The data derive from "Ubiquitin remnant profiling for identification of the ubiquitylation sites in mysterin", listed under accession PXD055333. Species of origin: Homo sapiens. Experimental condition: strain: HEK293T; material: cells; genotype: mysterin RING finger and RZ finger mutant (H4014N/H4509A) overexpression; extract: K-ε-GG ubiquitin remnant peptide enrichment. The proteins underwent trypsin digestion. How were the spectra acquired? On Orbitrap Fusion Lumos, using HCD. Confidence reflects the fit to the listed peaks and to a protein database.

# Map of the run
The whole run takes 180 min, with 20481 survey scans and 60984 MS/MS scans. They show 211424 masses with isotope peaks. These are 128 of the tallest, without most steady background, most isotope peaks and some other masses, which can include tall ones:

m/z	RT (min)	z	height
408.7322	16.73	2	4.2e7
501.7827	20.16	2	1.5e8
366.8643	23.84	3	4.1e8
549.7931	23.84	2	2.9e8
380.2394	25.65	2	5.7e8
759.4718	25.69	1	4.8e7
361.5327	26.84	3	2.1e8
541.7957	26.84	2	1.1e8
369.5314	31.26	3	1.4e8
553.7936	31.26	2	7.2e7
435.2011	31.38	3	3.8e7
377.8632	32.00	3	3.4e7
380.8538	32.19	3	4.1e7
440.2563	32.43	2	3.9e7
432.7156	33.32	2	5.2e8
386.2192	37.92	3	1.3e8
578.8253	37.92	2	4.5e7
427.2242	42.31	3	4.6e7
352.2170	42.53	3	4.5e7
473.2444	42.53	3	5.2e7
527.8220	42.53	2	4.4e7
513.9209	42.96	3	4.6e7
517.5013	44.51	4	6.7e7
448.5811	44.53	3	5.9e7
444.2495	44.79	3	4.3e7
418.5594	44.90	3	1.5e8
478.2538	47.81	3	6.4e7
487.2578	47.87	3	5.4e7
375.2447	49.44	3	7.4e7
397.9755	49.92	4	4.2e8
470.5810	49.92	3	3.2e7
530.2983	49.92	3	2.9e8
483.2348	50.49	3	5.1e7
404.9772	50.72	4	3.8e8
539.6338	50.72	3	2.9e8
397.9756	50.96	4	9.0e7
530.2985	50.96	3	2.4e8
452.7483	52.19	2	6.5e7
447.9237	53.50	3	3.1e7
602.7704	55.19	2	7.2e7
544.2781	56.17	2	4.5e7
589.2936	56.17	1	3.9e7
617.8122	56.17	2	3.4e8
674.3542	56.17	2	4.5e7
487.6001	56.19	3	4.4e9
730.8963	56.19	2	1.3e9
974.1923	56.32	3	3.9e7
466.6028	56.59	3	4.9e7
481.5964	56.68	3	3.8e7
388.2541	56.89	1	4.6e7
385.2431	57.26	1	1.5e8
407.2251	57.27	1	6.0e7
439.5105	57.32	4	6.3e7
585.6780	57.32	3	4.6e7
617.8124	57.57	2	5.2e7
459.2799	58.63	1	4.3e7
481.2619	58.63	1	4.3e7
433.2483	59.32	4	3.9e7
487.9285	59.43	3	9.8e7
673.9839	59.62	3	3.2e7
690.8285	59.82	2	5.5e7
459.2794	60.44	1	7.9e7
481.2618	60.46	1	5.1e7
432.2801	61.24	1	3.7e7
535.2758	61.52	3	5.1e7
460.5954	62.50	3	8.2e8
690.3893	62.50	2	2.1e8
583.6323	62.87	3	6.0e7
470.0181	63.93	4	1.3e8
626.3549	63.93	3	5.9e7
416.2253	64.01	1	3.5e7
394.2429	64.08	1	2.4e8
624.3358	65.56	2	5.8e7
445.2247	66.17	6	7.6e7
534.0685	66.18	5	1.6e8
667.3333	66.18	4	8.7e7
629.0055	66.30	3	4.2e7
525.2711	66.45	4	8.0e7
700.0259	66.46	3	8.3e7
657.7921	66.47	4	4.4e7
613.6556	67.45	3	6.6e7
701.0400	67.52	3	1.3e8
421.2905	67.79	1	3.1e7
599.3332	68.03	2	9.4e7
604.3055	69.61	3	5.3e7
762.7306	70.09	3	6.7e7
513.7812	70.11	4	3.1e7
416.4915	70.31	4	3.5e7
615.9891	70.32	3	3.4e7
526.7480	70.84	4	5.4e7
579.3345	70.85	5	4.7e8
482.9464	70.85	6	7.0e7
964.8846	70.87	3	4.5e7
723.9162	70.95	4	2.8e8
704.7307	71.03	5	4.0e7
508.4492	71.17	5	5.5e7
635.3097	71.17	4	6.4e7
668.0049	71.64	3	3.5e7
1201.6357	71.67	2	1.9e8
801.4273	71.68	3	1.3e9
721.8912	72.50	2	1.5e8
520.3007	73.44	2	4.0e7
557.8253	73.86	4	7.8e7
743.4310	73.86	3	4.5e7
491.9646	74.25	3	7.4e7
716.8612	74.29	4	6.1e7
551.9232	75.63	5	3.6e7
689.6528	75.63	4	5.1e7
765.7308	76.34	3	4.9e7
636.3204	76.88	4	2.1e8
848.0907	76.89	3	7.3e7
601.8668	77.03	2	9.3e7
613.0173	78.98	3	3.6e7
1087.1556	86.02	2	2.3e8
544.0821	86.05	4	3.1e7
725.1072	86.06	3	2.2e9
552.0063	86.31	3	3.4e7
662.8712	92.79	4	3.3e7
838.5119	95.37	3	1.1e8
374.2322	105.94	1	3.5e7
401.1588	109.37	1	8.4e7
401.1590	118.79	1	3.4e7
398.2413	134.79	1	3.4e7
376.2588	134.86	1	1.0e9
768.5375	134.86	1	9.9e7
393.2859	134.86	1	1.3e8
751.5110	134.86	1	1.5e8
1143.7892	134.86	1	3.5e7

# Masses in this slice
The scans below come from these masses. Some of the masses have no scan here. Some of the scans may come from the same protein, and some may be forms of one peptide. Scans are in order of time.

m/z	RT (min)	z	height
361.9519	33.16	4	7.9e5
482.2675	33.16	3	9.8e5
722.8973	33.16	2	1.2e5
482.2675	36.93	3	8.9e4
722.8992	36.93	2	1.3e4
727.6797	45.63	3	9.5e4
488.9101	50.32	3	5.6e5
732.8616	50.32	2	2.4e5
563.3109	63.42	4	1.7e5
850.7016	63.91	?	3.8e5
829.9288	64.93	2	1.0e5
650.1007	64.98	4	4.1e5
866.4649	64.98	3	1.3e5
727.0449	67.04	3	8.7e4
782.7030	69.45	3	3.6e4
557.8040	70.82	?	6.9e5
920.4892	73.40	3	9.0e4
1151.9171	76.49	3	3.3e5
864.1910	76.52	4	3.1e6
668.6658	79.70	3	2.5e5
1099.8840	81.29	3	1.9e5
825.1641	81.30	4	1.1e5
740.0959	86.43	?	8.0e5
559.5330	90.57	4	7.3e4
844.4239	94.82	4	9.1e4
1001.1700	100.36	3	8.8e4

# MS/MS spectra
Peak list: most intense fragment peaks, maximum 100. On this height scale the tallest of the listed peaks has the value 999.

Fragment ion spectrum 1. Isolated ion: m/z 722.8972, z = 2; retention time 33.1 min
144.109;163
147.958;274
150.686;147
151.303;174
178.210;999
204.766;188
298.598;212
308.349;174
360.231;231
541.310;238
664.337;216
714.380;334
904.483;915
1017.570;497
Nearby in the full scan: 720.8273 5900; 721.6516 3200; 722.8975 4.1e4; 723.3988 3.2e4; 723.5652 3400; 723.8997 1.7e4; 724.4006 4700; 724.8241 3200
Peak identities: 360.231: y3 +KGR; 904.483: y8; 1017.570: y9 +I; 541.310: b4; 714.380: precursor-NH3²⁺
Sequence: ANK(gg)ITITNDKGR 90%
Source protein: Heat shock 70 kDa protein 1A (HSPA1A, P0DMV8) (or a close relative)

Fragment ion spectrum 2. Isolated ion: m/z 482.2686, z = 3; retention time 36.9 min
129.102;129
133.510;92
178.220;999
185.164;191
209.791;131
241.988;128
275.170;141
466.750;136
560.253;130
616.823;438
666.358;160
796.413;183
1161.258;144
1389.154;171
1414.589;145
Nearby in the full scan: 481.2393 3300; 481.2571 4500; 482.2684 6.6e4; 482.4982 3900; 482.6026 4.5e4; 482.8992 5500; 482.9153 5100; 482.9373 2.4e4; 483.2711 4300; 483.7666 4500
Peak identities: 275.170: y3 +GAK; 796.413: y8; 616.823: y11²⁺ +K(gg)GH; 666.358: y12²⁺ +V; 129.102: y1-H2O; 185.164: a2
Sequence: LVK(gg)GHAYSVTGAK 90%
Source protein: Calpain-1 catalytic subunit (CAPN1, P07384)

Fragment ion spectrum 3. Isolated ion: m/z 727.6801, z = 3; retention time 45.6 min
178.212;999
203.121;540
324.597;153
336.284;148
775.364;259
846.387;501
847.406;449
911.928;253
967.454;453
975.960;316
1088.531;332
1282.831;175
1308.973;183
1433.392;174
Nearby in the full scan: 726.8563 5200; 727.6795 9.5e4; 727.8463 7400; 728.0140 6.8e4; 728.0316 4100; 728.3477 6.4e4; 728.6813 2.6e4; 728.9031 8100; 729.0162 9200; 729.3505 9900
Peak identities: -
Sequence: unidentified

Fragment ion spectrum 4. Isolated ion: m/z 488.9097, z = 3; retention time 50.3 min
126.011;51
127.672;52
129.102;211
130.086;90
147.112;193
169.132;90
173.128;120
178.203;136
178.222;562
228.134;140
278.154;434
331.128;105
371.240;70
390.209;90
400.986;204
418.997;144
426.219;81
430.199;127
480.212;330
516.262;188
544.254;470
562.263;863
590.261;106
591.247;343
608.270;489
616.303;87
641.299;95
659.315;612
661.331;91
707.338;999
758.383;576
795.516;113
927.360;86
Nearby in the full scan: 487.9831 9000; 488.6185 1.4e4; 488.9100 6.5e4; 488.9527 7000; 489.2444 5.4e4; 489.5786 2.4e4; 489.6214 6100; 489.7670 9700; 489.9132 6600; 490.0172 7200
Peak identities: 147.112: y1 +K; 278.154: y2 +M; 480.212: y4 +SD; 608.270: y5 +Q; 707.338: y6 +V; 390.209: b2 +K(gg)F; 562.263: b4 +GD; 659.315: b5 +P; 758.383: b6 +V; 129.102: y1-H2O; 130.086: y1-NH3; 590.261: y5-H2O; 591.247: y5-NH3; 544.254: b4-H2O; 641.299: b5-H2O; 228.134: VQ internal; 331.128: QSD internal
Sequence: K(gg)FGDPVVQSDMK 99%
Source protein: Heat shock 70 kDa protein 1A (HSPA1A, P0DMV8)

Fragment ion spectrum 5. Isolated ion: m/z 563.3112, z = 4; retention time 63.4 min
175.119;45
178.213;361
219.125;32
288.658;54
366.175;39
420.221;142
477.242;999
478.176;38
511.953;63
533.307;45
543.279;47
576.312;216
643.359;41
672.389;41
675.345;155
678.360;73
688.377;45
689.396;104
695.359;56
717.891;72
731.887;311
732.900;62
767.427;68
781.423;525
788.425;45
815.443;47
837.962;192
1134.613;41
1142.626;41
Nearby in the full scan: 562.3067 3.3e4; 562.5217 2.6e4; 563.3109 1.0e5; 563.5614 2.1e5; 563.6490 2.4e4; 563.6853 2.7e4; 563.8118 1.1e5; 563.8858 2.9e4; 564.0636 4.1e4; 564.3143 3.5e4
Peak identities: 175.119: y1 +R; 420.221: y4 +GST; 477.242: y5 +G; 576.312: y6 +V; 288.658: y6²⁺; 689.396: y7 +L; 543.279: b5; 675.345: b11²⁺; 731.887: b12²⁺ +L; 781.423: b13²⁺ +V; 837.962: b14²⁺ +L; 366.175: IHD internal
Sequence: DAKLDK(gg)AQIHDLVLVGGSTR 80% / DAK(gg)LDKAQIHDLVLVGGSTR 10%
The doubt is over which residue is modified.
Source protein: Heat shock 70 kDa protein 1A (HSPA1A, P0DMV8)

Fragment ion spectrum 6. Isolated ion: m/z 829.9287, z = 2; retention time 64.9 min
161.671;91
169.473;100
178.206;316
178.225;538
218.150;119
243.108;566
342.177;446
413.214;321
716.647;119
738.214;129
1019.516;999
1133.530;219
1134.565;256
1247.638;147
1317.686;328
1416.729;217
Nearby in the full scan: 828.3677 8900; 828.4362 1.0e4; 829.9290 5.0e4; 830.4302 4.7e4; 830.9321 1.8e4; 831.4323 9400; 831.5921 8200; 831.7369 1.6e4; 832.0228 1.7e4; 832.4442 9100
Peak identities: 218.150: y2 +AK; 1019.516: y9; 1317.686: y12 +ALN; 243.108: b2 +NQ; 342.177: b3 +V; 413.214: b4 +A
Sequence: NQVALNPQNTVFDAK 90%
Source protein: Heat shock 70 kDa protein 1A (HSPA1A, P0DMV8)

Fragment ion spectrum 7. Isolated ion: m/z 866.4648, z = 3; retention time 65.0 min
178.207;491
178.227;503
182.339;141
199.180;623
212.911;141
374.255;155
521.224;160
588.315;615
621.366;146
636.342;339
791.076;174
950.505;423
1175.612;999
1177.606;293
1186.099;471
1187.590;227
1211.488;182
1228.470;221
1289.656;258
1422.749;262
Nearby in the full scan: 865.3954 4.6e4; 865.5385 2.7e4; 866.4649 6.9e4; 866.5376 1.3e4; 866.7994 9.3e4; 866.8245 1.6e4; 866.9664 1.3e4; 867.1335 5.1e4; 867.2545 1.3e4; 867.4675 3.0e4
Peak identities: 374.255: y3 +AKR; 636.342: y5 +FD; 950.505: y8 +NTV; 1175.612: y10 +PQ; 588.315: y10²⁺; 1289.656: y11 +N; 1186.099: y21²⁺; 791.076: y21³⁺; 1422.749: b13; 1177.606: y21-NH3²⁺; 199.180: a2
Sequence: LIGDAAK(gg)NQVALNPQNTVFDAKR 90%
Source protein: Heat shock 70 kDa protein 1A (HSPA1A, P0DMV8)

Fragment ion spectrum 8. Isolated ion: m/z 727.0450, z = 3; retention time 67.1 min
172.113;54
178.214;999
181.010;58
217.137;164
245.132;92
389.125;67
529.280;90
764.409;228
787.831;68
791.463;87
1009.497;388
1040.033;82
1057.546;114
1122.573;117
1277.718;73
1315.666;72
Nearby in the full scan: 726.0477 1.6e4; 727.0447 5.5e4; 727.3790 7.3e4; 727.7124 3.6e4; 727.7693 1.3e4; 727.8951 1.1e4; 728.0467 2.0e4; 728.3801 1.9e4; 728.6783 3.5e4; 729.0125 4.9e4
Peak identities: 764.409: y8; 1009.497: y10 +NM; 1122.573: y11 +I; 245.132: b2 +ML; 1057.546: b9; 529.280: b9²⁺; 217.137: a2
Sequence: MLAQK(gg)SGNIINMSSVASSVK 60%
Source protein: Dehydrogenase/reductase SDR family member 6 (BDH2, Q9BUT1), if the peptide is right

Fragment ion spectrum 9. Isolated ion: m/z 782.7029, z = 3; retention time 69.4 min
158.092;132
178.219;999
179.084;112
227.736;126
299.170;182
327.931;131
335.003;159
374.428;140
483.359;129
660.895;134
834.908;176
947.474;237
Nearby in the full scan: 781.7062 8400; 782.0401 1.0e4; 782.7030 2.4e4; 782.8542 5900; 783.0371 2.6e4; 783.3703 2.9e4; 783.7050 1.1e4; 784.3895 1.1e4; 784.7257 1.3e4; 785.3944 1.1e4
Peak identities: 947.474: y9; 834.908: y14²⁺; 299.170: b3 +NAL; 158.092: a2
Sequence: NALESYAFNM(ox)K(gg)SAVEDEGLK 60%
Source protein: Heat shock 70 kDa protein 1A (HSPA1A, P0DMV8), if the peptide is right

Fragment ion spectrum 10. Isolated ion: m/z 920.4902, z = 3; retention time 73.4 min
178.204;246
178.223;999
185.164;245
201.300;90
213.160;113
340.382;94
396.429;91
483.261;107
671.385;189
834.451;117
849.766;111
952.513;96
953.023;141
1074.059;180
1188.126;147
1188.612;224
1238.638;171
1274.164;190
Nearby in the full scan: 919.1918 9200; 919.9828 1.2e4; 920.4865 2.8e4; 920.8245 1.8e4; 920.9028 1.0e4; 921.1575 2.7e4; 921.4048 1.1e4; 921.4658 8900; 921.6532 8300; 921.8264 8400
Peak identities: 671.385: y6; 834.451: y7 +Y; 952.513: y15²⁺; 1074.059: y17²⁺ +NE; 1188.126: y19²⁺ +DI; 1238.638: y20²⁺ +T; 1274.164: y21²⁺ +A; 213.160: b2 +VI; 185.164: a2; 953.023: y15²⁺ isotope
Sequence: VIATDINESK(gg)LQELEKYPGIQTR 65% / VIATDINESKLQELEK(gg)YPGIQTR 25%
The doubt is over which residue is modified.
Source protein: Dehydrogenase/reductase SDR family member 6 (BDH2, Q9BUT1)

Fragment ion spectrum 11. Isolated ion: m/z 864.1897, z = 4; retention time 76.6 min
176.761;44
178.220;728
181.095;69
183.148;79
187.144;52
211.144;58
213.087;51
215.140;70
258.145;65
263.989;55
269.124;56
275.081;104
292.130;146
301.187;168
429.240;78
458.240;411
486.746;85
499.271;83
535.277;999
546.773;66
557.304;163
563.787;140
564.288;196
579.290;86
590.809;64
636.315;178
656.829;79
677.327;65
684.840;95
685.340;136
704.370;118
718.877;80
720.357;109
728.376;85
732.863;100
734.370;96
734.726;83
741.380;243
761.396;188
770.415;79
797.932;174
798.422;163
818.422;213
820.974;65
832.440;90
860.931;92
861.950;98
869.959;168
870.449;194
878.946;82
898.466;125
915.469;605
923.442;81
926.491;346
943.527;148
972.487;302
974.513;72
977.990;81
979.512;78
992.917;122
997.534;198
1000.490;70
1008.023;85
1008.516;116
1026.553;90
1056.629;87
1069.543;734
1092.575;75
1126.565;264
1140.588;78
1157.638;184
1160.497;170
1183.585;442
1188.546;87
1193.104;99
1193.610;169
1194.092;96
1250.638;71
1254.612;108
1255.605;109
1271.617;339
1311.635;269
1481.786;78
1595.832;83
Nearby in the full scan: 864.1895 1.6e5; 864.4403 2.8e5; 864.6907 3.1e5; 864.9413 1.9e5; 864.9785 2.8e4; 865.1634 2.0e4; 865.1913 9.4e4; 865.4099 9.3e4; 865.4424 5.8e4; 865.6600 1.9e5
Peak identities: 301.187: y3 +GPK; 429.240: y4 +Q; 557.304: y6 +GA; 704.370: y7 +F; 761.396: y8 +G; 818.422: y9 +G; 915.469: y10 +P; 458.240: y10²⁺; 972.487: y11 +G; 486.746: y11²⁺; 1069.543: y12 +P; 535.277: y12²⁺; 1126.565: y13 +G; 563.787: y13²⁺; 1183.585: y14 +G; 1254.612: y15 +A; 1311.635: y16 +G; 720.357: y17²⁺ +Q; 770.415: b5; 898.466: b6 +Q; 997.534: b7 +V; 499.271: b7²⁺; 579.290: b8²⁺ +C(cam); 1271.617: b9 +N; 636.315: b9²⁺; 684.840: b10²⁺ +P; 741.380: b11²⁺ +I; 797.932: b12²⁺ +I; 869.959: b14²⁺ +SG; 926.491: b15²⁺ +L; 1008.023: b16²⁺ +Y; 1193.104: b21²⁺; 977.990: y22-H2O²⁺; 1140.588: y25-NH3²⁺; 732.863: b11-NH3²⁺; 832.440: b13-H2O²⁺; 860.931: b14-H2O²⁺; 183.148: PI-CO internal; 211.144: PI internal; 258.145: ISG internal; 269.124: GGPG internal; 275.081: C(cam)N internal; 292.130: YQ internal; 564.288: y13²⁺ isotope; 685.340: b10²⁺ isotope; 1008.516: b16²⁺ isotope; 1193.610: b21²⁺ isotope; 1255.605: y15 isotope
Sequence: RK(gg)ELEQVC(cam)NPIISGLYQGAGGPGPGGFGAQGPK 99%
Source protein: Heat shock 70 kDa protein 1A (HSPA1A, P0DMV8)

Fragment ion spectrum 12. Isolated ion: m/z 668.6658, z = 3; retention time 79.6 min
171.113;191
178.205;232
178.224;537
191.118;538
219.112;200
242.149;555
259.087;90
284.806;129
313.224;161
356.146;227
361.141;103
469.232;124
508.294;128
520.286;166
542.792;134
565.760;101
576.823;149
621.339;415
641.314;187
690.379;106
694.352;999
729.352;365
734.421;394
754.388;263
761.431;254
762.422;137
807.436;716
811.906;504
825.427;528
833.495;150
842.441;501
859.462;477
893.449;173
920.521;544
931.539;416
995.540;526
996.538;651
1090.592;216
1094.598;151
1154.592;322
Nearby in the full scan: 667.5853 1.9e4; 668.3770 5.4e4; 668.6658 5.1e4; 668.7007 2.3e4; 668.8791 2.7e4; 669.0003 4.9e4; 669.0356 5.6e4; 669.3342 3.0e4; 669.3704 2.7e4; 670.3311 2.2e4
Peak identities: 520.286: y3 +K(gg)MK; 621.339: y4 +T; 734.421: y5 +L; 833.495: y6 +V; 1154.592: y9 +SSM(ox); 811.906: y13²⁺; 893.449: y14²⁺ +Y; 219.112: b2 +AF; 1090.592: y9-CH4SO; 754.388: y12-H2O²⁺; 191.118: a2; 356.146: PEE internal; 469.232: PEEI internal
Sequence: AFYPEEISSM(ox)VLTK(gg)MK 75% / AFYPEEISSM(ox)VLTKMK(gg) 10%
The doubt is over which residue is modified.
Source protein: Heat shock 70 kDa protein 1A (HSPA1A, P0DMV8)

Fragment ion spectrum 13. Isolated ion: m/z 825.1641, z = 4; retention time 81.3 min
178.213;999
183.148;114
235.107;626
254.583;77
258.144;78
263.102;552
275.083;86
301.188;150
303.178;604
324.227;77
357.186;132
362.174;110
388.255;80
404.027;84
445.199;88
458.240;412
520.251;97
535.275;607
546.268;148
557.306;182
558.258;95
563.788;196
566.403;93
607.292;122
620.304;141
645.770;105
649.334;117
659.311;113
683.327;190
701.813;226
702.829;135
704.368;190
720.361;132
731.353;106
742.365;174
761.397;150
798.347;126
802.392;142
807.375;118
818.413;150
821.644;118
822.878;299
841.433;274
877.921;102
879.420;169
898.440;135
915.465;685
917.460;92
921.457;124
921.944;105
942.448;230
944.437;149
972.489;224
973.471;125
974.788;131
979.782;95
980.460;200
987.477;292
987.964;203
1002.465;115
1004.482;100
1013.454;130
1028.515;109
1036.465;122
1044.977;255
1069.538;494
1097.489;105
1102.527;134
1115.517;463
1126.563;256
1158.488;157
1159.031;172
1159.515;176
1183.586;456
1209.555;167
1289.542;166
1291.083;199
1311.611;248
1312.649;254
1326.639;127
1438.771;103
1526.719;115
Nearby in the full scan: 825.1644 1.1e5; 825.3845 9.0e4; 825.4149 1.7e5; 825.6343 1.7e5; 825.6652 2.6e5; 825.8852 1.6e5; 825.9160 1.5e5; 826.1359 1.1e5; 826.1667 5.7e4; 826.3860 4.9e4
Relative to scan 11, the neutral mass is about 156.10 Da lighter. Recurring here: that scan's y10²⁺, y11, y12, y12²⁺, y13, y13²⁺, y14 and y17²⁺. Moved by the same mass, divided by the ion's charge: scan 11's b6 to 742.365 (b5 here), b7 to 841.433 (b6 here), b9 to 1115.517 (b8 here), b9²⁺ to 558.258 (b8²⁺ here).
Peak identities: 301.188: y3 +GPK; 557.306: y6 +GAQ; 704.368: y7 +F; 761.397: y8 +G; 818.413: y9 +G; 915.465: y10 +P; 458.240: y10²⁺; 972.489: y11 +G; 1069.538: y12 +P; 535.275: y12²⁺; 1126.563: y13 +G; 563.788: y13²⁺; 1183.586: y14 +G; 720.361: y17²⁺ +QGA; 742.365: b5; 841.433: b6 +V; 1115.517: b8 +C(cam)N; 558.258: b8²⁺; 898.440: y10-NH3; 921.944: y21-NH3²⁺; 1097.489: b8-H2O; 921.457: b15-NH3²⁺; 258.144: ISG internal; 324.227: PII internal
Sequence: K(gg)ELEQVC(cam)NPIISGLYQGAGGPGPGGFGAQGPK 90%
Source protein: Heat shock 70 kDa protein 1A (HSPA1A, P0DMV8)

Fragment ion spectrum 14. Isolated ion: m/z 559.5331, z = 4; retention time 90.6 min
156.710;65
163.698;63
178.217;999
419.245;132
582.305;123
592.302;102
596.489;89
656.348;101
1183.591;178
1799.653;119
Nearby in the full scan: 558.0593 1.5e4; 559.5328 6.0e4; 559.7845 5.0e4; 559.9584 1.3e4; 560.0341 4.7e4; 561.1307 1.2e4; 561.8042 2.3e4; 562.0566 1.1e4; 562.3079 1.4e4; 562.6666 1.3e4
Peak identities: 419.245: y3 +IMR; 582.305: y4 +Y; 1183.591: y8; 592.302: y8²⁺; 656.348: y9²⁺ +K
Sequence: NC(cam)FFEIIKPFDK(gg)YIMR 90%
Source protein: SURP and G-patch domain-containing protein 2 (SUGP2, Q8IX01)

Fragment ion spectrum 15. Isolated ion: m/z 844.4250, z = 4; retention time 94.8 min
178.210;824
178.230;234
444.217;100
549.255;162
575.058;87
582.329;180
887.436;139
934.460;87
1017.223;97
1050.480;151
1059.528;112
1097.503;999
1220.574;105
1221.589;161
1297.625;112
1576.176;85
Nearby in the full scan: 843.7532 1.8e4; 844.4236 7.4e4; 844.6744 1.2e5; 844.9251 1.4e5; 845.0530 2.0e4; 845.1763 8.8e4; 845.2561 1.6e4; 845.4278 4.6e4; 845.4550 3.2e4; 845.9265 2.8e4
Peak identities: 1097.503: y9; 549.255: y9²⁺; 1297.625: y11 +TV; 887.436: b7; 444.217: b7²⁺; 1050.480: b8 +Y; 1220.574: b10 +LG; 582.329: PVTNAV internal
Sequence: MK(gg)EIAEAYLGYPVTNAVITVPAYFNDSQR 60%
Source protein: Heat shock 70 kDa protein 1A (HSPA1A, P0DMV8), if the peptide is right

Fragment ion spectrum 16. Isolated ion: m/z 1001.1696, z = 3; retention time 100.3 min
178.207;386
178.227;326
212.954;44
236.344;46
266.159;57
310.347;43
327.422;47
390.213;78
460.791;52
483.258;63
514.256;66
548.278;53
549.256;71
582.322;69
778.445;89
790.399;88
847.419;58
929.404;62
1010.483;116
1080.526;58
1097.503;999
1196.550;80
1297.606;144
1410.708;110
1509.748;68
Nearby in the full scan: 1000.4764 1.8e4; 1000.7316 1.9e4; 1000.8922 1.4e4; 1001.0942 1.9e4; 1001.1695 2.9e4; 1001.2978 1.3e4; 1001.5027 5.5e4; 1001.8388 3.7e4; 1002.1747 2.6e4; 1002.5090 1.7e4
Peak identities: 390.213: y3 +SQR; 929.404: y7; 1097.503: y9 +PA; 549.256: y9²⁺; 1196.550: y10 +V; 1297.606: y11 +T; 1410.708: y12 +I; 1509.748: y13 +V; 514.256: b5; 790.399: b7 +YL; 847.419: b8 +G; 1010.483: b9 +Y; 483.258: PVTNA internal; 582.322: PVTNAV internal
Sequence: EIAEAYLGYPVTNAVITVPAYFNDSQR 90%
Source protein: Heat shock 70 kDa protein 1A (HSPA1A, P0DMV8)

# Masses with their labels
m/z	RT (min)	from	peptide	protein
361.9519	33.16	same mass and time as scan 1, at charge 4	ANK(gg)ITITNDKGR	HSPA1A (or a close relative)
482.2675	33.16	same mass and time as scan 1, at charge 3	ANK(gg)ITITNDKGR	HSPA1A (or a close relative)
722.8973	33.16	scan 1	ANK(gg)ITITNDKGR	HSPA1A (or a close relative)
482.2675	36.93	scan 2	LVK(gg)GHAYSVTGAK	CAPN1
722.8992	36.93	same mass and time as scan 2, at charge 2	LVK(gg)GHAYSVTGAK	CAPN1
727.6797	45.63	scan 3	unlabelled	-
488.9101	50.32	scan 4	K(gg)FGDPVVQSDMK	HSPA1A
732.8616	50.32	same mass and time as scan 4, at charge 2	K(gg)FGDPVVQSDMK	HSPA1A
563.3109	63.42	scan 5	DAKLDK(gg)AQIHDLVLVGGSTR (site uncertain)	HSPA1A
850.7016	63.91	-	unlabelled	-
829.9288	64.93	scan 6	NQVALNPQNTVFDAK	HSPA1A
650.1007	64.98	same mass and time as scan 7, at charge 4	LIGDAAK(gg)NQVALNPQNTVFDAKR	HSPA1A
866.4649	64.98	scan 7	LIGDAAK(gg)NQVALNPQNTVFDAKR	HSPA1A
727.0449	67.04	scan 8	MLAQK(gg)SGNIINMSSVASSVK (uncertain)	BDH2, if the peptide is right
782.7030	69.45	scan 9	NALESYAFNM(ox)K(gg)SAVEDEGLK (uncertain)	HSPA1A, if the peptide is right
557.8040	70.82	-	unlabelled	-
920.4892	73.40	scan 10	VIATDINESK(gg)LQELEKYPGIQTR (site uncertain)	BDH2
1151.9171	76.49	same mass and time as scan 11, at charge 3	RK(gg)ELEQVC(cam)NPIISGLYQGAGGPGPGGFGAQGPK	HSPA1A
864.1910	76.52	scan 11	RK(gg)ELEQVC(cam)NPIISGLYQGAGGPGPGGFGAQGPK	HSPA1A
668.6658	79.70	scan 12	AFYPEEISSM(ox)VLTK(gg)MK (site uncertain)	HSPA1A
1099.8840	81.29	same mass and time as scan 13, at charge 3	K(gg)ELEQVC(cam)NPIISGLYQGAGGPGPGGFGAQGPK	HSPA1A
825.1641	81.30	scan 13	K(gg)ELEQVC(cam)NPIISGLYQGAGGPGPGGFGAQGPK	HSPA1A
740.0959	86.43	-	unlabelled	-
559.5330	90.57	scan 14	NC(cam)FFEIIKPFDK(gg)YIMR	SUGP2
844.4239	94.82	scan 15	MK(gg)EIAEAYLGYPVTNAVITVPAYFNDSQR (uncertain)	HSPA1A, if the peptide is right
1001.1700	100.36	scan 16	EIAEAYLGYPVTNAVITVPAYFNDSQR	HSPA1A

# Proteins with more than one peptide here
- Scans 1, 4, 5, 6, 7, 11, 12, 13 and 16: 9 peptides of Heat shock 70 kDa protein 1A (HSPA1A, P0DMV8). These scans cover residues 50-72, 77-88, 113-155, 323-342, 498-509 and 596-628 of its 641 residues. 1 of the peptides could also come from a close relative. Scans 9 and 15 may belong here too.